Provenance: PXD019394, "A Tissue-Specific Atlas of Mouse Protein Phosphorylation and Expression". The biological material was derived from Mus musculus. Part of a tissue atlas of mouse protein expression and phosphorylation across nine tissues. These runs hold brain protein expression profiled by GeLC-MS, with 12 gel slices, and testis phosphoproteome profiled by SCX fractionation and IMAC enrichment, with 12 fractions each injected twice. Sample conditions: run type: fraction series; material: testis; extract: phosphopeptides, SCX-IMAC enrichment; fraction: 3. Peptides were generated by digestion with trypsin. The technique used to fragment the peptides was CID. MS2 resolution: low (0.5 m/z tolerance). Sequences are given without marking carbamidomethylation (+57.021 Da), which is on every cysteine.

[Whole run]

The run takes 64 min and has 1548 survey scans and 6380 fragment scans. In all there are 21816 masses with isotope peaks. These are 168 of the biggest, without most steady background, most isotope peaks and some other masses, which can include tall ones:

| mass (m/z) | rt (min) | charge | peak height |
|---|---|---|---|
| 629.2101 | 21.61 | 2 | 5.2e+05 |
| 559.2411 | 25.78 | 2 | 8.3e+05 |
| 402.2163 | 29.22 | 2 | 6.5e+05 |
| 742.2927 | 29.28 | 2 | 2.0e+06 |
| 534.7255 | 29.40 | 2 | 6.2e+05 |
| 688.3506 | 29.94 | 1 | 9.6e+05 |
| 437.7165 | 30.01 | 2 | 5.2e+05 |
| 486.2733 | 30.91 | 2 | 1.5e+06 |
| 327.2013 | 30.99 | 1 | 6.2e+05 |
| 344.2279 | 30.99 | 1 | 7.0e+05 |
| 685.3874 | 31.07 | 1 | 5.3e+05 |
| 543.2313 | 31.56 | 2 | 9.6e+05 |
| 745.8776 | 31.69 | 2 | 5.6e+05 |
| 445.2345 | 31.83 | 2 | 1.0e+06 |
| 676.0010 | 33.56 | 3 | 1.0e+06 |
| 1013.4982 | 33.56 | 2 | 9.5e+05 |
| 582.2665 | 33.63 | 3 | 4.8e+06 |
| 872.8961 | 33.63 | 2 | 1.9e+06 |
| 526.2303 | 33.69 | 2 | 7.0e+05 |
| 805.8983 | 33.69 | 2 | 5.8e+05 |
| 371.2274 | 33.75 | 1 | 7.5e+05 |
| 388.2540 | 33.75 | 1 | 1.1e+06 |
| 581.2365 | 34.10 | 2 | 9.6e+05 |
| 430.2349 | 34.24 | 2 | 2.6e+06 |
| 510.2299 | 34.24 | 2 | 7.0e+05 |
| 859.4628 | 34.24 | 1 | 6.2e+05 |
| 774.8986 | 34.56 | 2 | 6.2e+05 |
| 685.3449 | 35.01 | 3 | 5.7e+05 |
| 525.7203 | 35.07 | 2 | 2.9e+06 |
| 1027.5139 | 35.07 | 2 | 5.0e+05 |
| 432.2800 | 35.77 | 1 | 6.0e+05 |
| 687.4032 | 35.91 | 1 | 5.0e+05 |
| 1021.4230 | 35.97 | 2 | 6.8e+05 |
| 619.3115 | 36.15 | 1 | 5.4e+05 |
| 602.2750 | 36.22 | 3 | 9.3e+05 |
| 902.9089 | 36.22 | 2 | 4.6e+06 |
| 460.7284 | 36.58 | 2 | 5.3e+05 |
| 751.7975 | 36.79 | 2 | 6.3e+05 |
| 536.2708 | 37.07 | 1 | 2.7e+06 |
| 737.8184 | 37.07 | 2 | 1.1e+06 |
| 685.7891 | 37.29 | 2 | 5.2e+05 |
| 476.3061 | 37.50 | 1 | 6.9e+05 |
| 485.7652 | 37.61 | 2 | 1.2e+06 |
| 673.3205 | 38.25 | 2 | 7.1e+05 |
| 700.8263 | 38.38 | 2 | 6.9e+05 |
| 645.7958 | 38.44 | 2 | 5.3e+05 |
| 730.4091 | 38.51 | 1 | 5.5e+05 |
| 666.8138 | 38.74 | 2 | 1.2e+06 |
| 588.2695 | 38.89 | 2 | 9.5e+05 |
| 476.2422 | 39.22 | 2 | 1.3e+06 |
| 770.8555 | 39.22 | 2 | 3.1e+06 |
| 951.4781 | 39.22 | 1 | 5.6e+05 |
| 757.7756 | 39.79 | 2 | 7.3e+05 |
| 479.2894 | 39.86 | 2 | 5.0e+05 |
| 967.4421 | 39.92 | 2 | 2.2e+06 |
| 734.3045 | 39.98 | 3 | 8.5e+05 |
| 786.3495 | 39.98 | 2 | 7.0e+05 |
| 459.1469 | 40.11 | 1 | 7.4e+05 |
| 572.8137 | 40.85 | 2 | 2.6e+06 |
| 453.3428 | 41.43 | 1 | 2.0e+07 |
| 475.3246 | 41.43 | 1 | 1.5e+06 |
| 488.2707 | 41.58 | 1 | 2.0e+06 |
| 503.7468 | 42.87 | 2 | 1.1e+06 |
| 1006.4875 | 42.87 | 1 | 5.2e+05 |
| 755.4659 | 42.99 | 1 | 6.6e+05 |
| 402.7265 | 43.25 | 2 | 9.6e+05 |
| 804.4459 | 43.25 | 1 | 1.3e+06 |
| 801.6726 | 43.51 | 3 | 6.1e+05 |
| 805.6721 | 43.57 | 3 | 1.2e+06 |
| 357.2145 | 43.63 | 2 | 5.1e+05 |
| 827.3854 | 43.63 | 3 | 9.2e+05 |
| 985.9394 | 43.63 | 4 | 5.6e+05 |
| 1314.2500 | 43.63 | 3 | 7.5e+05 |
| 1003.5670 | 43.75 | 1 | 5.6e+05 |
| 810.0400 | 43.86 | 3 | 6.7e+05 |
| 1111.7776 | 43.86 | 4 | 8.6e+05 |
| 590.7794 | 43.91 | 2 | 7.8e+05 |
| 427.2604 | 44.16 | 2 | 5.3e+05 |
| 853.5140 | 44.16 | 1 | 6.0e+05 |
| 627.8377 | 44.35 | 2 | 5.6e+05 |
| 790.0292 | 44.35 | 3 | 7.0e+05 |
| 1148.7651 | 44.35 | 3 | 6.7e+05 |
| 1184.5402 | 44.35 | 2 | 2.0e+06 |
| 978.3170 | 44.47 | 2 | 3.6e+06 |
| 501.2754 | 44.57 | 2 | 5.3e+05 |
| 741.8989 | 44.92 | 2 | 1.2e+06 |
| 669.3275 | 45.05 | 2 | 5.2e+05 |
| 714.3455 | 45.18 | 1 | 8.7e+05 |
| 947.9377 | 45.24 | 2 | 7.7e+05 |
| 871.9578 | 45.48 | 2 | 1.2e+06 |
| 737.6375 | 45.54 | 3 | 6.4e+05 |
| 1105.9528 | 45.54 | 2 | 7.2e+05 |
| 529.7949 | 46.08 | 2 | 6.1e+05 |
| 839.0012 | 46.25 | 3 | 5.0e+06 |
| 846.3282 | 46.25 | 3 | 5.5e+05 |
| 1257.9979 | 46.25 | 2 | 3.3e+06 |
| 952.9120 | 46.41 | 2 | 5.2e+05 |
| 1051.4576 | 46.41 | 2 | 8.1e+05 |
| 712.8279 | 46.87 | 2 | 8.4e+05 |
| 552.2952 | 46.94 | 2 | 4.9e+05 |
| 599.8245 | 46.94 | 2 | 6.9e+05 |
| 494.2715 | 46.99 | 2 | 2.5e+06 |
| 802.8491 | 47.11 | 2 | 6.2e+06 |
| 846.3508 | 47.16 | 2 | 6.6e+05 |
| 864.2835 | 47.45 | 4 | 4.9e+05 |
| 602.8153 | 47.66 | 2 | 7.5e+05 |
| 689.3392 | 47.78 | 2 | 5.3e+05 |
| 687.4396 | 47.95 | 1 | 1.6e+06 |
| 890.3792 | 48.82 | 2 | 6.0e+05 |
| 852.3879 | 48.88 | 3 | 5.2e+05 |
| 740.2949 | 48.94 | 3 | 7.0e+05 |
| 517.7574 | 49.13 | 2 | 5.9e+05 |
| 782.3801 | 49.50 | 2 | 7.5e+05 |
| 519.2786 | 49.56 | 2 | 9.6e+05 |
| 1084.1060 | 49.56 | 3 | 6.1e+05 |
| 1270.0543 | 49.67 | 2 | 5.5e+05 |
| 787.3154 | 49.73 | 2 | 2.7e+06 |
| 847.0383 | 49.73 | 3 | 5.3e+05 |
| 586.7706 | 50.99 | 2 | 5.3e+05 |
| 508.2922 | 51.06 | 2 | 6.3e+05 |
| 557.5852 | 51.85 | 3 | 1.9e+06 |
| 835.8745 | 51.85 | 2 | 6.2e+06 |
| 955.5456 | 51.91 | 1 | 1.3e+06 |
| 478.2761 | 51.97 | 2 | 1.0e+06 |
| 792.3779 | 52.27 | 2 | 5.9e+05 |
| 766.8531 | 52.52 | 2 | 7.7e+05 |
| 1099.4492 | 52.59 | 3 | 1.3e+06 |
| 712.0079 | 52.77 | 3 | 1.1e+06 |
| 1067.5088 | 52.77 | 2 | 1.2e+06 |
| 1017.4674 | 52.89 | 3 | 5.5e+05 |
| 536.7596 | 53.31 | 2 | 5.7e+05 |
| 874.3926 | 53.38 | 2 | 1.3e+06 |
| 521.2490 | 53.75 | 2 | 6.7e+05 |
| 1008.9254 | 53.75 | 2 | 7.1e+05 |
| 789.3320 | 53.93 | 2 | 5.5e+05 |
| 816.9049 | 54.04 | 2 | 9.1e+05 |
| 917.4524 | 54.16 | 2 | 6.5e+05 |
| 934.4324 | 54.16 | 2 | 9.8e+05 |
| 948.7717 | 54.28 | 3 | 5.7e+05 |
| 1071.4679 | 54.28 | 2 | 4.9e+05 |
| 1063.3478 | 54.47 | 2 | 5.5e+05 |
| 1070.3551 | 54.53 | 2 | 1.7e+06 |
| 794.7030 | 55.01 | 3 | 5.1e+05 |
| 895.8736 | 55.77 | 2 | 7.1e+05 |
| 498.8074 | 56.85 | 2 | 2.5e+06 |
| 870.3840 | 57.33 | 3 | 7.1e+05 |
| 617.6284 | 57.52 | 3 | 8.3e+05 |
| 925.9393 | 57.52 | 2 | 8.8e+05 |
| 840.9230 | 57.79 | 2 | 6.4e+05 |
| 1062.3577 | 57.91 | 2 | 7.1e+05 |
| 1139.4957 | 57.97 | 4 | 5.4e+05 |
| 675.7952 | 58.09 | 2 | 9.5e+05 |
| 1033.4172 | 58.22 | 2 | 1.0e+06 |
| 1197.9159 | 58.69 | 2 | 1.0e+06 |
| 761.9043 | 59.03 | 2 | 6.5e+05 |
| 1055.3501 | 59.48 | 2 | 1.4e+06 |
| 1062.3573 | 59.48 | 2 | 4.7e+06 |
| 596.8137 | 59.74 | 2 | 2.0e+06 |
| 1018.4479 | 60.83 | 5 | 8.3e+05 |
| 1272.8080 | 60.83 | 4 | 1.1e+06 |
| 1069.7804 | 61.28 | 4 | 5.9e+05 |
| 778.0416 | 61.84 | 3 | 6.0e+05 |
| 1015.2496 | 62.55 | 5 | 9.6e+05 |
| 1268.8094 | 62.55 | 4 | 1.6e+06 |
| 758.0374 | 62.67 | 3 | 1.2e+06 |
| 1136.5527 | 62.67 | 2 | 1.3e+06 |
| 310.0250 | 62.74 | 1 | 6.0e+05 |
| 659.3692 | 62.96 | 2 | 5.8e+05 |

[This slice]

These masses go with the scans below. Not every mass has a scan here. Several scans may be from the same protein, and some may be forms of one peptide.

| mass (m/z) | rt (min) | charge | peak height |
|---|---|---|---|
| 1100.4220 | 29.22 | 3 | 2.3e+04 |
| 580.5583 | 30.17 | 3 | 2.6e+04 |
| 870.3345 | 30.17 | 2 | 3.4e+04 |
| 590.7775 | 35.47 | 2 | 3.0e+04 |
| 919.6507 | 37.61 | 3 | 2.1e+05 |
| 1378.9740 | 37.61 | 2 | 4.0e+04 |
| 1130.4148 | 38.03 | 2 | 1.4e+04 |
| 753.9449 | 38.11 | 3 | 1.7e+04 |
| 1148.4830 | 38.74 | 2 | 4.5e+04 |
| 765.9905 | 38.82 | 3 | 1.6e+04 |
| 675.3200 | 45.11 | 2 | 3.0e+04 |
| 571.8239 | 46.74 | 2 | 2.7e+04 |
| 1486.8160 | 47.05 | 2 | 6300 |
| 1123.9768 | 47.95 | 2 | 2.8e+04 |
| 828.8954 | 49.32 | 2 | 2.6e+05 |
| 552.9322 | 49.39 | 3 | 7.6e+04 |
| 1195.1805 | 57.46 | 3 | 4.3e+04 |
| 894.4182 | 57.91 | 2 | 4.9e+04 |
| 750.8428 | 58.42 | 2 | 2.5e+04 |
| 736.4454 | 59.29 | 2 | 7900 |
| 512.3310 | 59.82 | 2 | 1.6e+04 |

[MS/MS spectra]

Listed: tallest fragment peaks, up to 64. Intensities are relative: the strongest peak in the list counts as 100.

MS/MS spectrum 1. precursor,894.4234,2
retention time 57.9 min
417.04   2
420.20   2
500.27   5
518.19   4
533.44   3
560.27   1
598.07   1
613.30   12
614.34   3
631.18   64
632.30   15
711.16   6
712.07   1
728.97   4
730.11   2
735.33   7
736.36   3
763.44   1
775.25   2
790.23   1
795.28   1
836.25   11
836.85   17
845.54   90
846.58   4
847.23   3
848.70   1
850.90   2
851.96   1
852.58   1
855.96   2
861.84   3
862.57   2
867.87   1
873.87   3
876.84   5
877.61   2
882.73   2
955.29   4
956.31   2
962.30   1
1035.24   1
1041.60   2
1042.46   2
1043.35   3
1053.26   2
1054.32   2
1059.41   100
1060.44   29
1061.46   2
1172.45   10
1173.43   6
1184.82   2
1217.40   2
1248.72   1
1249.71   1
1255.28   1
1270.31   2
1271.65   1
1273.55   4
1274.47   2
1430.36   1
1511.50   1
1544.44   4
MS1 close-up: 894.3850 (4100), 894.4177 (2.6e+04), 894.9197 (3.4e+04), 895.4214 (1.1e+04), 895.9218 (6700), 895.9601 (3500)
Rank 1: AS[+79.9663]FETLPNISDLCLK
Chance of being right: 90%
Fragment assignments:
417.04   2 [b4-H3PO4]
420.20   2 [?]
500.27   5 [?]
518.19   4 [b5-H3PO4]
533.44   3 [y4]
560.27   1 [?]
598.07   1 [?]
613.30   12 [?]
614.34   3 [?]
631.18   64 [b6-H3PO4]
632.30   15 [b6-H3PO4 isotope]
711.16   6 [b6-H2O]
712.07   1 [b6-H2O isotope]
728.97   4 [?]
730.11   2 [?]
735.33   7 [y6]
736.36   3 [y6 isotope]
763.44   1 [?]
775.25   2 [?]
790.23   1 [?]
795.28   1 [?]
836.25   11 [?]
836.85   17 [?]
845.54   90 [p-H3PO4(2+)]
846.58   4 [?]
847.23   3 [?]
848.70   1 [?]
850.90   2 [?]
851.96   1 [?]
852.58   1 [?]
855.96   2 [?]
861.84   3 [?]
862.57   2 [?]
867.87   1 [?]
873.87   3 [?]
876.84   5 [?]
877.61   2 [?]
882.73   2 [?]
955.29   4 [b9-H3PO4]
956.31   2 [b9-H3PO4 isotope]
962.30   1 [?]
1035.24   1 [?]
1041.60   2 [y9-H2O]
1042.46   2 [?]
1043.35   3 [?]
1053.26   2 [b9]
1054.32   2 [b9 isotope]
1059.41   100 [y9]
1060.44   29 [y9 isotope]
1061.46   2 [?]
1172.45   10 [y10]
1173.43   6 [y10 isotope]
1184.82   2 [?]
1217.40   2 [?]
1248.72   1 [?]
1249.71   1 [?]
1255.28   1 [?]
1270.31   2 [b12-H3PO4]
1271.65   1 [?]
1273.55   4 [y11]
1274.47   2 [y11 isotope]
1430.36   1 [?]
1511.50   1 [?]
1544.44   4 [?]

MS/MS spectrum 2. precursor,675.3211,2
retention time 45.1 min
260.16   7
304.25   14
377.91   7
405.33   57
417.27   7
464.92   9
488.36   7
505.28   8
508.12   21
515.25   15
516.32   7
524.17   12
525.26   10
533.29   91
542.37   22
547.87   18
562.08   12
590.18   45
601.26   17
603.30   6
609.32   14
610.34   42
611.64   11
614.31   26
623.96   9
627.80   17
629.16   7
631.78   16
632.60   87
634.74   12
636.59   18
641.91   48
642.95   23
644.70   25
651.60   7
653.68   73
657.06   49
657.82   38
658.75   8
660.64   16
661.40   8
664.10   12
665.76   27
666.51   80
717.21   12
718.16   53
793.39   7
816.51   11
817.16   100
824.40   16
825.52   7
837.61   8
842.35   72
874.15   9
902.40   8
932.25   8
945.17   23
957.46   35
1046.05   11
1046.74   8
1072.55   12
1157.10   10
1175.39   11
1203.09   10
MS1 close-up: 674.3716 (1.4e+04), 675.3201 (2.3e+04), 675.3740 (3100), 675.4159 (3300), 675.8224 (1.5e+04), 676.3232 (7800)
Rank 1: [+43.0058]-SFDDPIVQTER
Chance of being right: 90%
Fragment assignments:
260.16   7 [b2-H2O]
304.25   14 [y2]
377.91   7 [?]
405.33   57 [y3]
417.27   7 [?]
464.92   9 [?]
488.36   7 [?]
505.28   8 [?]
508.12   21 [b4]
515.25   15 [y4-H2O]
516.32   7 [?]
524.17   12 [?]
525.26   10 [?]
533.29   91 [y4]
542.37   22 [?]
547.87   18 [?]
562.08   12 [?]
590.18   45 [?]
601.26   17 [?]
603.30   6 [?]
609.32   14 [?]
610.34   42 [y10(2+)]
611.64   11 [?]
614.31   26 [y5-H2O]
623.96   9 [?]
627.80   17 [?]
629.16   7 [?]
631.78   16 [?]
632.60   87 [y5]
634.74   12 [?]
636.59   18 [?]
641.91   48 [?]
642.95   23 [?]
644.70   25 [?]
651.60   7 [?]
653.68   73 [?]
657.06   49 [?]
657.82   38 [?]
658.75   8 [?]
660.64   16 [?]
661.40   8 [?]
664.10   12 [?]
665.76   27 [?]
666.51   80 [p-H2O(2+)]
717.21   12 [?]
718.16   53 [b6]
793.39   7 [?]
816.51   11 [?]
817.16   100 [b7]
824.40   16 [y7-H2O]
825.52   7 [?]
837.61   8 [?]
842.35   72 [y7]
874.15   9 [?]
902.40   8 [?]
932.25   8 [?]
945.17   23 [?]
957.46   35 [y8]
1046.05   11 [?]
1046.74   8 [?]
1072.55   12 [y9]
1157.10   10 [?]
1175.39   11 [b10]
1203.09   10 [?]

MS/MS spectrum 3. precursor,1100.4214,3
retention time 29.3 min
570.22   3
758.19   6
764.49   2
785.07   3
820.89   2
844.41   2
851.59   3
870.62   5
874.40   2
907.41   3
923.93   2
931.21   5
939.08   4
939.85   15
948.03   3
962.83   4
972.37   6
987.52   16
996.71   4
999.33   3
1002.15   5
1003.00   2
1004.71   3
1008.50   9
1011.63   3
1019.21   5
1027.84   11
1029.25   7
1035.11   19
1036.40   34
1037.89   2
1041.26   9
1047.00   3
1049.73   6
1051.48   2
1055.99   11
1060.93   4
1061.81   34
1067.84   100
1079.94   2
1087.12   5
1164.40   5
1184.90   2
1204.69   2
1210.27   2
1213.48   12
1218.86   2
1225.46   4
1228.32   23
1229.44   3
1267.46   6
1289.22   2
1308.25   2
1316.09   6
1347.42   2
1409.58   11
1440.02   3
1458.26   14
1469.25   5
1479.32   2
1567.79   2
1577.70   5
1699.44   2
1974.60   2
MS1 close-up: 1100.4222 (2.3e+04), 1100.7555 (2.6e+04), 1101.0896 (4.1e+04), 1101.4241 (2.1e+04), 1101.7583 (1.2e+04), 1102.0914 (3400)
Rank 1: GCS[+79.9663]PPKS[+79.9663]PEKPPQSTSSES[+79.9663]CPPS[+79.9663]PQPTK
Chance of being right: 35%
Other candidates: GCS[+79.9663]PPKS[+79.9663]PEKPPQSTSS[+79.9663]ESCPPS[+79.9663]PQPTK (20%); GCS[+79.9663]PPKS[+79.9663]PEKPPQSTS[+79.9663]SESCPPS[+79.9663]PQPTK (15%); GCS[+79.9663]PPKS[+79.9663]PEKPPQS[+79.9663]TSSESCPPS[+79.9663]PQPTK (5%)
The fragments leave the site open.
Fragment assignments (best match):
570.22   3 [y5]
758.19   6 [?]
764.49   2 [?]
785.07   3 [?]
820.89   2 [b15-H3PO4(2+)]
844.41   2 [?]
851.59   3 [?]
870.62   5 [?]
874.40   2 [b7]
907.41   3 [?]
923.93   2 [?]
931.21   5 [?]
939.08   4 [y17-H3PO4(2+)]
939.85   15 [y16(2+) or y25-H3PO4(3+)]
948.03   3 [b17-H2O(2+)]
962.83   4 [?]
972.37   6 [b18-H3PO4(2+)]
987.52   16 [y18-H3PO4(2+)]
996.71   4 [?]
999.33   3 [?]
1002.15   5 [?]
1003.00   2 [?]
1004.71   3 [?]
1008.50   9 [?]
1011.63   3 [?]
1019.21   5 [b27-H3PO4(3+)]
1027.84   11 [y18-H2O(2+) or y18-NH3(2+)]
1029.25   7 [?]
1035.11   19 [?]
1036.40   34 [y18(2+)]
1037.89   2 [?]
1041.26   9 [?]
1047.00   3 [?]
1049.73   6 [?]
1051.48   2 [y19-H3PO4(2+)]
1055.99   11 [b19-H3PO4(2+)]
1060.93   4 [?]
1061.81   34 [?]
1067.84   100 [p-H3PO4(3+)]
1079.94   2 [?]
1087.12   5 [?]
1164.40   5 [?]
1184.90   2 [?]
1204.69   2 [y21-H2O(2+)]
1210.27   2 [?]
1213.48   12 [y21(2+)]
1218.86   2 [?]
1225.46   4 [?]
1228.32   23 [b10]
1229.44   3 [b10 isotope]
1267.46   6 [?]
1289.22   2 [?]
1308.25   2 [?]
1316.09   6 [?]
1347.42   2 [?]
1409.58   11 [y24(2+)]
1440.02   3 [?]
1458.26   14 [y25(2+)]
1469.25   5 [?]
1479.32   2 [?]
1567.79   2 [?]
1577.70   5 [?]
1699.44   2 [?]
1974.60   2 [?]

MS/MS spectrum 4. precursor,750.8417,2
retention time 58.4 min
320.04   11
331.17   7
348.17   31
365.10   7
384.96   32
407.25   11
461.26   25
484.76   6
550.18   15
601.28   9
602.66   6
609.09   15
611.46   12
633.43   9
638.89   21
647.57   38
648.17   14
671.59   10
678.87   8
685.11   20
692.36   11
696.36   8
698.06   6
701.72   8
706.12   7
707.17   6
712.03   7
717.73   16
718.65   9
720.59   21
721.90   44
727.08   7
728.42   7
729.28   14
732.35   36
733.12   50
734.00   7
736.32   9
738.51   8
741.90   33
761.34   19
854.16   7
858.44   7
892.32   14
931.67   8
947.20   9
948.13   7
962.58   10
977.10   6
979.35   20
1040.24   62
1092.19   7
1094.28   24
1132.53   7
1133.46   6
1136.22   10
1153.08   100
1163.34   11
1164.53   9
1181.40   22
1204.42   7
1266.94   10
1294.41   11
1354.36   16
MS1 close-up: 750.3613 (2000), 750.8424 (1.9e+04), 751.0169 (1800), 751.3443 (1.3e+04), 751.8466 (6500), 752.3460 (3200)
Rank 1: [+43.0058]-YISDSMNWLNSK
Chance of being right: 90%
Fragment assignments:
320.04   11 [b2]
331.17   7 [y3-NH3]
348.17   31 [y3]
365.10   7 [?]
384.96   32 [?]
407.25   11 [b3]
461.26   25 [y4]
484.76   6 [?]
550.18   15 [?]
601.28   9 [?]
602.66   6 [?]
609.09   15 [b5]
611.46   12 [?]
633.43   9 [?]
638.89   21 [?]
647.57   38 [y11(2+) or y5]
648.17   14 [?]
671.59   10 [?]
678.87   8 [?]
685.11   20 [?]
692.36   11 [?]
696.36   8 [?]
698.06   6 [?]
701.72   8 [?]
706.12   7 [?]
707.17   6 [?]
712.03   7 [?]
717.73   16 [?]
718.65   9 [?]
720.59   21 [?]
721.90   44 [?]
727.08   7 [?]
728.42   7 [?]
729.28   14 [?]
732.35   36 [?]
733.12   50 [?]
734.00   7 [?]
736.32   9 [?]
738.51   8 [?]
741.90   33 [p-H2O(2+)]
761.34   19 [y6]
854.16   7 [b7]
858.44   7 [?]
892.32   14 [y7]
931.67   8 [?]
947.20   9 [?]
948.13   7 [?]
962.58   10 [?]
977.10   6 [?]
979.35   20 [y8]
1040.24   62 [b8]
1092.19   7 [?]
1094.28   24 [y9]
1132.53   7 [?]
1133.46   6 [?]
1136.22   10 [b9-NH3]
1153.08   100 [?]
1163.34   11 [y10-H2O]
1164.53   9 [y10-H2O isotope]
1181.40   22 [y10]
1204.42   7 [?]
1266.94   10 [?]
1294.41   11 [y11]
1354.36   16 [b11]

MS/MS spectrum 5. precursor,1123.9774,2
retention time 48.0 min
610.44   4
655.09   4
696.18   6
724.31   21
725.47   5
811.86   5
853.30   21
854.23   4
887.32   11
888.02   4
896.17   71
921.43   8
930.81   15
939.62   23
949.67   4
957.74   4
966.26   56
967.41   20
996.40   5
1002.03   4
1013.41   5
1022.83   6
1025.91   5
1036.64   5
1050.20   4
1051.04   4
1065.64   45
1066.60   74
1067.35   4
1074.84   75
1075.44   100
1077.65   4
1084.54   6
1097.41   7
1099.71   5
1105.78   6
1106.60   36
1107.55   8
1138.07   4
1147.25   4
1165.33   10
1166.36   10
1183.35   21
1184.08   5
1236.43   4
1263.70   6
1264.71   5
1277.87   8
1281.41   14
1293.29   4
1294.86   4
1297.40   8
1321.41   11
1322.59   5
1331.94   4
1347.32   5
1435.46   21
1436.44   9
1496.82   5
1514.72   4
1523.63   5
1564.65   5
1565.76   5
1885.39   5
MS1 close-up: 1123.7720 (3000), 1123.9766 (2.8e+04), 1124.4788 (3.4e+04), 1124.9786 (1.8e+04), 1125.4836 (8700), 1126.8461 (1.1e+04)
Rank 1: SDSS[+79.9663]PEENGQAVLENTFSQK
Chance of being right: 45%
Other candidates: S[+79.9663]DSSPEENGQAVLENTFSQK (30%); SDS[+79.9663]SPEENGQAVLENTFSQK (20%)
The fragments leave the site open.
Fragment assignments (best match):
610.44   4 [?]
655.09   4 [a6]
696.18   6 [?]
724.31   21 [y6]
725.47   5 [y6 isotope]
811.86   5 [?]
853.30   21 [y7]
854.23   4 [y7 isotope]
887.32   11 [y16-H2O(2+) or y16-NH3(2+)]
888.02   4 [?]
896.17   71 [y16(2+)]
921.43   8 [?]
930.81   15 [y17-H3PO4(2+)]
939.62   23 [?]
949.67   4 [?]
957.74   4 [?]
966.26   56 [y8]
967.41   20 [y8 isotope]
996.40   5 [?]
1002.03   4 [?]
1013.41   5 [b10-H3PO4]
1022.83   6 [y18(2+)]
1025.91   5 [?]
1036.64   5 [?]
1050.20   4 [?]
1051.04   4 [?]
1065.64   45 [y9]
1066.60   74 [?]
1067.35   4 [?]
1074.84   75 [?]
1075.44   100 [p-H3PO4(2+)]
1077.65   4 [?]
1084.54   6 [b11-H3PO4]
1097.41   7 [?]
1099.71   5 [?]
1105.78   6 [?]
1106.60   36 [?]
1107.55   8 [?]
1138.07   4 [?]
1147.25   4 [?]
1165.33   10 [b11-NH3]
1166.36   10 [?]
1183.35   21 [b12-H3PO4]
1184.08   5 [?]
1236.43   4 [?]
1263.70   6 [?]
1264.71   5 [?]
1277.87   8 [?]
1281.41   14 [b12]
1293.29   4 [?]
1294.86   4 [?]
1297.40   8 [?]
1321.41   11 [y12]
1322.59   5 [y12 isotope]
1331.94   4 [?]
1347.32   5 [?]
1435.46   21 [y13]
1436.44   9 [y13 isotope]
1496.82   5 [?]
1514.72   4 [?]
1523.63   5 [b14]
1564.65   5 [y14]
1565.76   5 [y14 isotope]
1885.39   5 [?]

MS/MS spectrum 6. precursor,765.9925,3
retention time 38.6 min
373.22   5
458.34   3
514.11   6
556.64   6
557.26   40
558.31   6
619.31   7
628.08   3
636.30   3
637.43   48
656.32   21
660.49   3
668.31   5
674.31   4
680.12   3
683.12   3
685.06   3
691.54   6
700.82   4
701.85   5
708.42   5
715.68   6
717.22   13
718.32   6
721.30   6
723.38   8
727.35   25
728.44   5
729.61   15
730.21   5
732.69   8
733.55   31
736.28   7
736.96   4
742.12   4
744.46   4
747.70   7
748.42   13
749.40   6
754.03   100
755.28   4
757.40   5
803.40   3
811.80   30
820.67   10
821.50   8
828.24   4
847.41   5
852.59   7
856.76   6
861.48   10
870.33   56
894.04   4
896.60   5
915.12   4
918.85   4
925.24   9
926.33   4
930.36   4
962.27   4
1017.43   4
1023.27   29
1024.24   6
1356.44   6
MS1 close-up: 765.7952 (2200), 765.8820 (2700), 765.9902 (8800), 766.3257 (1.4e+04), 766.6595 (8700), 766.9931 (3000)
Rank 1: EEPLS[+79.9663]EEEPCTSTAVPSPEK
Chance of being right: 90%
Fragment assignments:
373.22   5 [y3]
458.34   3 [?]
514.11   6 [?]
556.64   6 [?]
557.26   40 [y5]
558.31   6 [y5 isotope]
619.31   7 [?]
628.08   3 [?]
636.30   3 [b5]
637.43   48 [y12(2+)]
656.32   21 [y6]
660.49   3 [?]
668.31   5 [?]
674.31   4 [?]
680.12   3 [?]
683.12   3 [?]
685.06   3 [?]
691.54   6 [?]
700.82   4 [?]
701.85   5 [y13(2+)]
708.42   5 [?]
715.68   6 [?]
717.22   13 [?]
718.32   6 [?]
721.30   6 [?]
723.38   8 [?]
727.35   25 [y7]
728.44   5 [y7 isotope]
729.61   15 [?]
730.21   5 [?]
732.69   8 [?]
733.55   31 [p-H3PO4(3+)]
736.28   7 [b13-H3PO4(2+)]
736.96   4 [?]
742.12   4 [?]
744.46   4 [?]
747.70   7 [?]
748.42   13 [?]
749.40   6 [?]
754.03   100 [?]
755.28   4 [?]
757.40   5 [?]
803.40   3 [?]
811.80   30 [b14-H2O(2+)]
820.67   10 [b14(2+)]
821.50   8 [?]
828.24   4 [?]
847.41   5 [?]
852.59   7 [?]
856.76   6 [?]
861.48   10 [b15-H2O(2+)]
870.33   56 [b15(2+)]
894.04   4 [?]
896.60   5 [?]
915.12   4 [?]
918.85   4 [b16(2+)]
925.24   9 [b8-H3PO4]
926.33   4 [b8-H3PO4 isotope]
930.36   4 [?]
962.27   4 [?]
1017.43   4 [?]
1023.27   29 [b8]
1024.24   6 [b8 isotope]
1356.44   6 [?]

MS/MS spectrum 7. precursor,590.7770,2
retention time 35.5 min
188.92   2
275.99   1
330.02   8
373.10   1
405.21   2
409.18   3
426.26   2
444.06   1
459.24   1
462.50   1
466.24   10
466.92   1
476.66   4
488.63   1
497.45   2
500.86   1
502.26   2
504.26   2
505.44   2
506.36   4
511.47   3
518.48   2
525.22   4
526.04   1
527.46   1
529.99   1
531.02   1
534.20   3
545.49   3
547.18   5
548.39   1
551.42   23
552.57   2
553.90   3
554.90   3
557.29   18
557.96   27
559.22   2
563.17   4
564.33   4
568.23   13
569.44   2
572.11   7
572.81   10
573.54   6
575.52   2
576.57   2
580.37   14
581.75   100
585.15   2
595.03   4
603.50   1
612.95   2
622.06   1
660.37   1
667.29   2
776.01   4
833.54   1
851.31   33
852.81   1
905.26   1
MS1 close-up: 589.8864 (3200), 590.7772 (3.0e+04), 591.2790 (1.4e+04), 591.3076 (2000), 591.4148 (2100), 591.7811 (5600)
Rank 1: [+42.0106]-ADTPSVYETR
Chance of being right: 99%
Fragment assignments:
188.92   2 [?]
275.99   1 [?]
330.02   8 [b3]
373.10   1 [?]
405.21   2 [y3]
409.18   3 [b4-H2O]
426.26   2 [?]
444.06   1 [?]
459.24   1 [?]
462.50   1 [?]
466.24   10 [?]
466.92   1 [?]
476.66   4 [y8(2+)]
488.63   1 [?]
497.45   2 [?]
500.86   1 [?]
502.26   2 [?]
504.26   2 [?]
505.44   2 [?]
506.36   4 [?]
511.47   3 [?]
518.48   2 [?]
525.22   4 [?]
526.04   1 [?]
527.46   1 [?]
529.99   1 [?]
531.02   1 [?]
534.20   3 [y9(2+)]
545.49   3 [?]
547.18   5 [?]
548.39   1 [?]
551.42   23 [?]
552.57   2 [?]
553.90   3 [?]
554.90   3 [?]
557.29   18 [?]
557.96   27 [?]
559.22   2 [?]
563.17   4 [?]
564.33   4 [?]
568.23   13 [y4]
569.44   2 [?]
572.11   7 [?]
572.81   10 [?]
573.54   6 [?]
575.52   2 [?]
576.57   2 [?]
580.37   14 [?]
581.75   100 [p-H2O(2+)]
585.15   2 [?]
595.03   4 [?]
603.50   1 [?]
612.95   2 [?]
622.06   1 [?]
660.37   1 [?]
667.29   2 [?]
776.01   4 [?]
833.54   1 [?]
851.31   33 [y7]
852.81   1 [?]
905.26   1 [?]

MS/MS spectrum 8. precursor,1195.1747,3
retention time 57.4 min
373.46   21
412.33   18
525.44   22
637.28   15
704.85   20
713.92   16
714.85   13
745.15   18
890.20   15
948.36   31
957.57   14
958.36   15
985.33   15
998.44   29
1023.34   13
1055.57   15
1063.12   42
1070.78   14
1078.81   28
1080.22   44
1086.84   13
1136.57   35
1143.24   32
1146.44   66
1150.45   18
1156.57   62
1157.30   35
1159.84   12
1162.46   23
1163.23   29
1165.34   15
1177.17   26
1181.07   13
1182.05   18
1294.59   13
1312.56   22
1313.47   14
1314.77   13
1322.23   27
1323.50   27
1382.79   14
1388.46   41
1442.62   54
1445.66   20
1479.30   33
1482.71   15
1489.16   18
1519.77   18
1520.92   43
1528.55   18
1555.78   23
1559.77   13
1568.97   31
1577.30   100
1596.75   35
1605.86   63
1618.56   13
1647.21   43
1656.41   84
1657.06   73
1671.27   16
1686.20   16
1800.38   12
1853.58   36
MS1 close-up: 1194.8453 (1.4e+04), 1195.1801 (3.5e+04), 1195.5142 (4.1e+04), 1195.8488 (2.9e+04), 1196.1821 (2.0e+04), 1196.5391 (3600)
Rank 1: EGWTDSDS[+79.9663]PEQEEVGDDAELLQ[+0.9840]CQLQLGTPR
Chance of being right: 25%
Other candidates: EGWTDSDS[+79.9663]PEQEEVGDDAELLQCQ[+0.9840]LQLGTPR (20%); EGWTDSDS[+79.9663]PEQEEVGDDAELLQCQLQ[+0.9840]LGTPR (10%); EGWTDSDS[+79.9663]PEQEEVGDDAELLQCQLQLGTPR via the M+1 peak (10%)
A deamidated peptide is hard to tell from a heavier isotope of the unmodified one.
Fragment assignments (best match):
373.46   21 [?]
412.33   18 [y4-H2O]
525.44   22 [y5-H2O]
637.28   15 [?]
704.85   20 [?]
713.92   16 [?]
714.85   13 [?]
745.15   18 [?]
890.20   15 [?]
948.36   31 [?]
957.57   14 [?]
958.36   15 [b8]
985.33   15 [?]
998.44   29 [y18-H2O(2+)]
1023.34   13 [?]
1055.57   15 [y9-NH3 or b9]
1063.12   42 [?]
1070.78   14 [?]
1078.81   28 [b19(2+)]
1080.22   44 [?]
1086.84   13 [b20-H3PO4(2+)]
1136.57   35 [y20(2+)]
1143.24   32 [b21-H3PO4(2+)]
1146.44   66 [?]
1150.45   18 [?]
1156.57   62 [?]
1157.30   35 [?]
1159.84   12 [?]
1162.46   23 [p-H3PO4(3+)]
1163.23   29 [?]
1165.34   15 [?]
1177.17   26 [?]
1181.07   13 [?]
1182.05   18 [?]
1294.59   13 [?]
1312.56   22 [b11]
1313.47   14 [b11 isotope]
1314.77   13 [y11]
1322.23   27 [?]
1323.50   27 [?]
1382.79   14 [?]
1388.46   41 [?]
1442.62   54 [?]
1445.66   20 [y25-H2O(2+)]
1479.30   33 [?]
1482.71   15 [?]
1489.16   18 [y26-H2O(2+)]
1519.77   18 [?]
1520.92   43 [b26(2+)]
1528.55   18 [b27-H3PO4(2+)]
1555.78   23 [y27(2+)]
1559.77   13 [?]
1568.97   31 [b27-H2O(2+)]
1577.30   100 [?]
1596.75   35 [?]
1605.86   63 [b28(2+) or y28(2+)]
1618.56   13 [?]
1647.21   43 [?]
1656.41   84 [?]
1657.06   73 [b29(2+)]
1671.27   16 [?]
1686.20   16 [?]
1800.38   12 [?]
1853.58   36 [?]

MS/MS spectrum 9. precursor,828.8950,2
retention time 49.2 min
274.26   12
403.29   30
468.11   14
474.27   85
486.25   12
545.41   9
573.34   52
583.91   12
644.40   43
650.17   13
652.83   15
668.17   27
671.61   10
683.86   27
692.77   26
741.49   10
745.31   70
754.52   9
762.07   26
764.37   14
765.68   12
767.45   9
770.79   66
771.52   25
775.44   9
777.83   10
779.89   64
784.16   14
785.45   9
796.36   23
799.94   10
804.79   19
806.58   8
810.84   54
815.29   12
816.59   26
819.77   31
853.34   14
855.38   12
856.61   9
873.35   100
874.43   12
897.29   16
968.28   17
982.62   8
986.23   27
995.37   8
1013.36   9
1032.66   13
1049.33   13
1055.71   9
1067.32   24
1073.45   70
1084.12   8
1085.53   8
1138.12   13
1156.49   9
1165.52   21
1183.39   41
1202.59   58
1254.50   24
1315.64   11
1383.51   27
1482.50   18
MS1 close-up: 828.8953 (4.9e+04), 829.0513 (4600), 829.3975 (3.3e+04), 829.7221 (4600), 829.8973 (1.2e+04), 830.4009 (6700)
Rank 1: SS[+79.9663]SLESLQTAVAEVR
Chance of being right: 55%
Other candidates: SSS[+79.9663]LESLQTAVAEVR (30%); S[+79.9663]SSLESLQTAVAEVR (10%)
The fragments leave the site open.
Fragment assignments (best match):
274.26   12 [y2]
403.29   30 [y3]
468.11   14 [?]
474.27   85 [y4]
486.25   12 [b5-H3PO4]
545.41   9 [?]
573.34   52 [y5]
583.91   12 [b5]
644.40   43 [y6]
650.17   13 [?]
652.83   15 [?]
668.17   27 [?]
671.61   10 [?]
683.86   27 [?]
692.77   26 [?]
741.49   10 [?]
745.31   70 [y7]
754.52   9 [?]
762.07   26 [?]
764.37   14 [?]
765.68   12 [?]
767.45   9 [?]
770.79   66 [?]
771.52   25 [?]
775.44   9 [?]
777.83   10 [?]
779.89   64 [p-H3PO4(2+)]
784.16   14 [b7]
785.45   9 [y14(2+)]
796.36   23 [?]
799.94   10 [?]
804.79   19 [?]
806.58   8 [?]
810.84   54 [?]
815.29   12 [?]
816.59   26 [?]
819.77   31 [p-H2O(2+)]
853.34   14 [?]
855.38   12 [y8-H2O]
856.61   9 [?]
873.35   100 [y8]
874.43   12 [y8 isotope]
897.29   16 [?]
968.28   17 [?]
982.62   8 [?]
986.23   27 [b10-H3PO4 or y9]
995.37   8 [b9-H2O]
1013.36   9 [b9]
1032.66   13 [?]
1049.33   13 [?]
1055.71   9 [?]
1067.32   24 [b10-NH3]
1073.45   70 [y10]
1084.12   8 [?]
1085.53   8 [b11-H3PO4]
1138.12   13 [?]
1156.49   9 [b12-H3PO4]
1165.52   21 [b11-H2O]
1183.39   41 [b11]
1202.59   58 [y11]
1254.50   24 [b12]
1315.64   11 [y12]
1383.51   27 [b13]
1482.50   18 [b14]

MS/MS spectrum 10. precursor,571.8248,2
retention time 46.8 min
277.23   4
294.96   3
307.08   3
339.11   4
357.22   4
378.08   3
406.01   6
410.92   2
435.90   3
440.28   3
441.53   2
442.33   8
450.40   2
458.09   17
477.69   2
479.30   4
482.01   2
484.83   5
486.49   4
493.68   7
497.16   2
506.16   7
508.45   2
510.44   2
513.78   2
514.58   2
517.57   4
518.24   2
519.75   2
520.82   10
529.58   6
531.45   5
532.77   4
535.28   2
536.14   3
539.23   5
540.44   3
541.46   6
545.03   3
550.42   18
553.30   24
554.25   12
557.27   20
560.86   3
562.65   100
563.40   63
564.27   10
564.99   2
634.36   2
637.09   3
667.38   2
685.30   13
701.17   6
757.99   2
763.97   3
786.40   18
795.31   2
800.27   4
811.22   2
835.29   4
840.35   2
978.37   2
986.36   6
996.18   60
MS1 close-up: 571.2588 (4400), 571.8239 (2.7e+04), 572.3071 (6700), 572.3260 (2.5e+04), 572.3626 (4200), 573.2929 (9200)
Rank 1: [+43.0058]-LSLTQDPVVK
Chance of being right: 90%
Fragment assignments:
277.23   4 [?]
294.96   3 [?]
307.08   3 [?]
339.11   4 [b3-H2O]
357.22   4 [b3]
378.08   3 [?]
406.01   6 [?]
410.92   2 [?]
435.90   3 [?]
440.28   3 [b4-H2O]
441.53   2 [?]
442.33   8 [y4]
450.40   2 [?]
458.09   17 [b4]
477.69   2 [?]
479.30   4 [?]
482.01   2 [?]
484.83   5 [?]
486.49   4 [?]
493.68   7 [?]
497.16   2 [?]
506.16   7 [?]
508.45   2 [?]
510.44   2 [?]
513.78   2 [?]
514.58   2 [?]
517.57   4 [?]
518.24   2 [?]
519.75   2 [?]
520.82   10 [?]
529.58   6 [?]
531.45   5 [?]
532.77   4 [?]
535.28   2 [?]
536.14   3 [?]
539.23   5 [y5-H2O]
540.44   3 [?]
541.46   6 [?]
545.03   3 [?]
550.42   18 [?]
553.30   24 [?]
554.25   12 [?]
557.27   20 [y5]
560.86   3 [?]
562.65   100 [p-H2O(2+)]
563.40   63 [?]
564.27   10 [?]
564.99   2 [?]
634.36   2 [?]
637.09   3 [?]
667.38   2 [?]
685.30   13 [y6]
701.17   6 [b6]
757.99   2 [?]
763.97   3 [?]
786.40   18 [y7]
795.31   2 [?]
800.27   4 [?]
811.22   2 [?]
835.29   4 [?]
840.35   2 [?]
978.37   2 [b9-H2O]
986.36   6 [y9]
996.18   60 [b9]

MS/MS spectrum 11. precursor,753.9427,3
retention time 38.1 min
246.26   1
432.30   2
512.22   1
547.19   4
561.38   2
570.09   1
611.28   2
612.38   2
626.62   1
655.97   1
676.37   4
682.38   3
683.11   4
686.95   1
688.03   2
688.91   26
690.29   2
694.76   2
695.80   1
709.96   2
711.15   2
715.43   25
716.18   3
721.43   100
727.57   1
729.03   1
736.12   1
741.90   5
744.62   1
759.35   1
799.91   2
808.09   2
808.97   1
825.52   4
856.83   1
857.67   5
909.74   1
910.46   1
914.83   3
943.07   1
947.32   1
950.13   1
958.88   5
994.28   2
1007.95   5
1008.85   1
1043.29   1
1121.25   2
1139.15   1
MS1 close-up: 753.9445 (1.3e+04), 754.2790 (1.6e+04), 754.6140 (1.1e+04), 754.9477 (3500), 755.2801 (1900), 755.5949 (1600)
Rank 1: RLGNGIS[+79.9663]DDLS[+79.9663]S[+79.9663]EEDGEAR
Chance of being right: 90%
Fragment assignments:
246.26   1 [?]
432.30   2 [?]
512.22   1 [?]
547.19   4 [y5]
561.38   2 [?]
570.09   1 [?]
611.28   2 [?]
612.38   2 [?]
626.62   1 [?]
655.97   1 [?]
676.37   4 [y6]
682.38   3 [?]
683.11   4 [?]
686.95   1 [?]
688.03   2 [?]
688.91   26 [?]
690.29   2 [?]
694.76   2 [?]
695.80   1 [?]
709.96   2 [?]
711.15   2 [?]
715.43   25 [?]
716.18   3 [?]
721.43   100 [p-H3PO4(3+)]
727.57   1 [?]
729.03   1 [?]
736.12   1 [?]
741.90   5 [y12(2+)]
744.62   1 [?]
759.35   1 [?]
799.91   2 [?]
808.09   2 [?]
808.97   1 [?]
825.52   4 [y13(2+)]
856.83   1 [?]
857.67   5 [b14(2+)]
909.74   1 [?]
910.46   1 [?]
914.83   3 [b15(2+)]
943.07   1 [?]
947.32   1 [?]
950.13   1 [?]
958.88   5 [?]
994.28   2 [?]
1007.95   5 [b17(2+)]
1008.85   1 [?]
1043.29   1 [?]
1121.25   2 [?]
1139.15   1 [?]

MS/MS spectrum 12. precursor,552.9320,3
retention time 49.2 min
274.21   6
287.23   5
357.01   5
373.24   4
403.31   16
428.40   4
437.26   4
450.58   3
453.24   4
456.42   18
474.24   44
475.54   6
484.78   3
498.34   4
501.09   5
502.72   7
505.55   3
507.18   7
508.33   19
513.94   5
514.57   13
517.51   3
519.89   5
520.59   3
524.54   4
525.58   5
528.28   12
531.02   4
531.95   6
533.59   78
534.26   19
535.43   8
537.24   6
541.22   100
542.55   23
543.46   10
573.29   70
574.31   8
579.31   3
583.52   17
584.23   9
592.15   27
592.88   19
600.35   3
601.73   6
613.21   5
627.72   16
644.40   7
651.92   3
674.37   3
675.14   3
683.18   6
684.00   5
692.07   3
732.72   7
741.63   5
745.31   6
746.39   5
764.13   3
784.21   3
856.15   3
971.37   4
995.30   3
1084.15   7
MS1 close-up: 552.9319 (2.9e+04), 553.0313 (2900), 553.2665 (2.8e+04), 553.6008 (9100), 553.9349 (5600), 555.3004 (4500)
Rank 1: S[+79.9663]SSLESLQTAVAEVR
Chance of being right: 30%
Other candidates: SSS[+79.9663]LESLQTAVAEVR (30%); SS[+79.9663]SLESLQTAVAEVR (30%); SSSLES[+79.9663]LQTAVAEVR (10%)
The fragments leave the site open.
Fragment assignments (best match):
274.21   6 [y2]
287.23   5 [?]
357.01   5 [?]
373.24   4 [y7(2+)]
403.31   16 [y3]
428.40   4 [?]
437.26   4 [?]
450.58   3 [?]
453.24   4 [?]
456.42   18 [?]
474.24   44 [y4]
475.54   6 [?]
484.78   3 [?]
498.34   4 [?]
501.09   5 [?]
502.72   7 [?]
505.55   3 [?]
507.18   7 [b9(2+)]
508.33   19 [?]
513.94   5 [?]
514.57   13 [?]
517.51   3 [?]
519.89   5 [?]
520.59   3 [?]
524.54   4 [?]
525.58   5 [?]
528.28   12 [y10-H2O(2+)]
531.02   4 [?]
531.95   6 [?]
533.59   78 [b10-H2O(2+)]
534.26   19 [?]
535.43   8 [?]
537.24   6 [?]
541.22   100 [?]
542.55   23 [?]
543.46   10 [?]
573.29   70 [y5]
574.31   8 [y5 isotope]
579.31   3 [?]
583.52   17 [b11-H2O(2+)]
584.23   9 [b5]
592.15   27 [b11(2+)]
592.88   19 [?]
600.35   3 [?]
601.73   6 [?]
613.21   5 [?]
627.72   16 [b12(2+)]
644.40   7 [y6]
651.92   3 [?]
674.37   3 [?]
675.14   3 [?]
683.18   6 [?]
684.00   5 [?]
692.07   3 [?]
732.72   7 [?]
741.63   5 [?]
745.31   6 [?]
746.39   5 [?]
764.13   3 [?]
784.21   3 [b7]
856.15   3 [?]
971.37   4 [?]
995.30   3 [?]
1084.15   7 [?]

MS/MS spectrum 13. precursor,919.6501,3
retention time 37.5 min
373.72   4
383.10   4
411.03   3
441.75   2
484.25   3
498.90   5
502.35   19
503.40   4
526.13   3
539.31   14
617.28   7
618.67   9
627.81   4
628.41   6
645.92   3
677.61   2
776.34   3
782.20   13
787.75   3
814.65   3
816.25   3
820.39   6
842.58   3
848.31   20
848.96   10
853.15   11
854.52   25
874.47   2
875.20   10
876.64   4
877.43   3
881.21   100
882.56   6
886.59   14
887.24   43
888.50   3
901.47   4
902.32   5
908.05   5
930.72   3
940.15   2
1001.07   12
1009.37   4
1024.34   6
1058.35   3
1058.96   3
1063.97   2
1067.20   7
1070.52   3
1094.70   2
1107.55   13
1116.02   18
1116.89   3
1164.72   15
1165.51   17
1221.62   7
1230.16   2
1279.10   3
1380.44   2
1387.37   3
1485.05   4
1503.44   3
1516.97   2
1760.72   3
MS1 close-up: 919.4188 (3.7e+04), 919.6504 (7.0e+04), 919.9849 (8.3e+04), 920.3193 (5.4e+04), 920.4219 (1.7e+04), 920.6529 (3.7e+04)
Rank 1: EADIDS[+79.9663]S[+79.9663]DES[+79.9663]DVEEDVDQPSAHK
Chance of being right: 85%
Fragment assignments:
373.72   4 [?]
383.10   4 [?]
411.03   3 [b4-H2O]
441.75   2 [?]
484.25   3 [?]
498.90   5 [?]
502.35   19 [?]
503.40   4 [?]
526.13   3 [b5-H2O]
539.31   14 [y5]
617.28   7 [?]
618.67   9 [y11-H2O(2+)]
627.81   4 [y11(2+)]
628.41   6 [?]
645.92   3 [?]
677.61   2 [?]
776.34   3 [?]
782.20   13 [y7]
787.75   3 [?]
814.65   3 [?]
816.25   3 [?]
820.39   6 [?]
842.58   3 [?]
848.31   20 [?]
848.96   10 [?]
853.15   11 [y21(3+)]
854.52   25 [?]
874.47   2 [?]
875.20   10 [?]
876.64   4 [?]
877.43   3 [?]
881.21   100 [y8 or b14(2+)]
882.56   6 [?]
886.59   14 [?]
887.24   43 [p-H3PO4(3+)]
888.50   3 [?]
901.47   4 [?]
902.32   5 [?]
908.05   5 [?]
930.72   3 [?]
940.15   2 [y16(2+)]
1001.07   12 [?]
1009.37   4 [?]
1024.34   6 [?]
1058.35   3 [y18-H3PO4(2+)]
1058.96   3 [?]
1063.97   2 [?]
1067.20   7 [?]
1070.52   3 [?]
1094.70   2 [?]
1107.55   13 [y18(2+)]
1116.02   18 [y19-H3PO4(2+)]
1116.89   3 [?]
1164.72   15 [y19(2+)]
1165.51   17 [?]
1221.62   7 [y20(2+)]
1230.16   2 [?]
1279.10   3 [y21(2+)]
1380.44   2 [?]
1387.37   3 [?]
1485.05   4 [?]
1503.44   3 [b12]
1516.97   2 [?]
1760.72   3 [?]

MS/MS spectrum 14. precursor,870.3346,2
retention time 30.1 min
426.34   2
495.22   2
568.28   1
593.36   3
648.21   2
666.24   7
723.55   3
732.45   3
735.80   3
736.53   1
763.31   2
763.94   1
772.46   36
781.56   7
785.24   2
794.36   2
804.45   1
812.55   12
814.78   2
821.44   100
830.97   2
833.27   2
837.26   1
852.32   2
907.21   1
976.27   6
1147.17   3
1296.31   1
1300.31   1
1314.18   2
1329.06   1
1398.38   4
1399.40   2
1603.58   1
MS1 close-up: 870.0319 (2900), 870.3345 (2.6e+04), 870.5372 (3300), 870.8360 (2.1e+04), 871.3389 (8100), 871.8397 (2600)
Rank 1: GIVRS[+79.9663]PCGS[+79.9663]PTGS[+79.9663]PK
Chance of being right: 95%
Other candidates: GIVRS[+79.9663]PCGS[+79.9663]PT[+79.9663]GSPK (5%)
The fragments leave the site open.
Fragment assignments (best match):
426.34   2 [?]
495.22   2 [b5-H3PO4]
568.28   1 [y6-H3PO4]
593.36   3 [b5]
648.21   2 [?]
666.24   7 [y6]
723.55   3 [?]
732.45   3 [?]
735.80   3 [y12(2+)]
736.53   1 [?]
763.31   2 [?]
763.94   1 [?]
772.46   36 [?]
781.56   7 [?]
785.24   2 [y13(2+)]
794.36   2 [?]
804.45   1 [?]
812.55   12 [?]
814.78   2 [?]
821.44   100 [p-H3PO4(2+)]
830.97   2 [?]
833.27   2 [?]
837.26   1 [?]
852.32   2 [?]
907.21   1 [?]
976.27   6 [b9-H3PO4]
1147.17   3 [y10]
1296.31   1 [?]
1300.31   1 [?]
1314.18   2 [?]
1329.06   1 [?]
1398.38   4 [b13-H3PO4]
1399.40   2 [b13-H3PO4 isotope]
1603.58   1 [?]

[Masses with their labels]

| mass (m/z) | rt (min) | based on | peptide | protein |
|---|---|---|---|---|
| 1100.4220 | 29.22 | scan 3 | GCS[+79.9663]PPKS[+79.9663]PEKPPQSTSSES[+79.9663]CPPS[+79.9663]PQPTK (only a guess) | Srrm2, if the peptide is right |
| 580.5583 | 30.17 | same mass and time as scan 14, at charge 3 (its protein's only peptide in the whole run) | GIVRS[+79.9663]PCGS[+79.9663]PTGS[+79.9663]PK (site uncertain) | Cblb (rests on one peptide) |
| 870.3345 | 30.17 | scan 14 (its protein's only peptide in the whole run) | GIVRS[+79.9663]PCGS[+79.9663]PTGS[+79.9663]PK (site uncertain) | Cblb (rests on one peptide) |
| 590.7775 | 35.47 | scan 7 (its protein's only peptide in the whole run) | [+42.0106]-ADTPSVYETR | Acbd5 (rests on one peptide) |
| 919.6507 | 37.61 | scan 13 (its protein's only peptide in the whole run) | EADIDS[+79.9663]S[+79.9663]DES[+79.9663]DVEEDVDQPSAHK | Cpsf2 (rests on one peptide) |
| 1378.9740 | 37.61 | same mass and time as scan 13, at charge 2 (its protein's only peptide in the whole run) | EADIDS[+79.9663]S[+79.9663]DES[+79.9663]DVEEDVDQPSAHK | Cpsf2 (rests on one peptide) |
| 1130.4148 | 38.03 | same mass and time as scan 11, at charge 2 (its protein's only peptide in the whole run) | RLGNGIS[+79.9663]DDLS[+79.9663]S[+79.9663]EEDGEAR | Phtf1 (rests on one peptide) |
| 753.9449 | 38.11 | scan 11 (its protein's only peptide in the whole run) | RLGNGIS[+79.9663]DDLS[+79.9663]S[+79.9663]EEDGEAR | Phtf1 (rests on one peptide) |
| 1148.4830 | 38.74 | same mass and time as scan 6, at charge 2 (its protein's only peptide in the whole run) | EEPLS[+79.9663]EEEPCTSTAVPSPEK | Nop58 (rests on one peptide) |
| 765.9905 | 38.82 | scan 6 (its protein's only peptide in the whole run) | EEPLS[+79.9663]EEEPCTSTAVPSPEK | Nop58 (rests on one peptide) |
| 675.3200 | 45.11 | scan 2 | [+43.0058]-SFDDPIVQTER | Hspa4l |
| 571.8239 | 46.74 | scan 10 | [+43.0058]-LSLTQDPVVK | Hspa4l |
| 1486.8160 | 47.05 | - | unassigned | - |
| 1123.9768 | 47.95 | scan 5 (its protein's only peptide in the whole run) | SDSS[+79.9663]PEENGQAVLENTFSQK (site uncertain) | Golgb1 (rests on one peptide) |
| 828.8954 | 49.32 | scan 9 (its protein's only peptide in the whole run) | SS[+79.9663]SLESLQTAVAEVR (site uncertain) | Pard3b (rests on one peptide) |
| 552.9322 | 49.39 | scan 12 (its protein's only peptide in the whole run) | S[+79.9663]SSLESLQTAVAEVR (site uncertain) | Pard3b (rests on one peptide) |
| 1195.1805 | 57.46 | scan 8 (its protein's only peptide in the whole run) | EGWTDSDS[+79.9663]PEQEEVGDDAELLQ[+0.9840]CQLQLGTPR (only a guess) | Terf1, if the peptide is right (rests on one peptide) |
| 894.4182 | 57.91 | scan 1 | AS[+79.9663]FETLPNISDLCLK | Mtfr1l |
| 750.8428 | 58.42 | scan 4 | [+43.0058]-YISDSMNWLNSK | Hspa4l |
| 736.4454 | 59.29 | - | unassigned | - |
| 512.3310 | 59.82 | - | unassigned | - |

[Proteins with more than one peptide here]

- Scans 2, 4 and 10: 3 peptides of Heat shock 70 kDa protein 4L (Hspa4l, P48722). These scans cover residues 74-84, 740-751 and 758-767 of its 838 residues.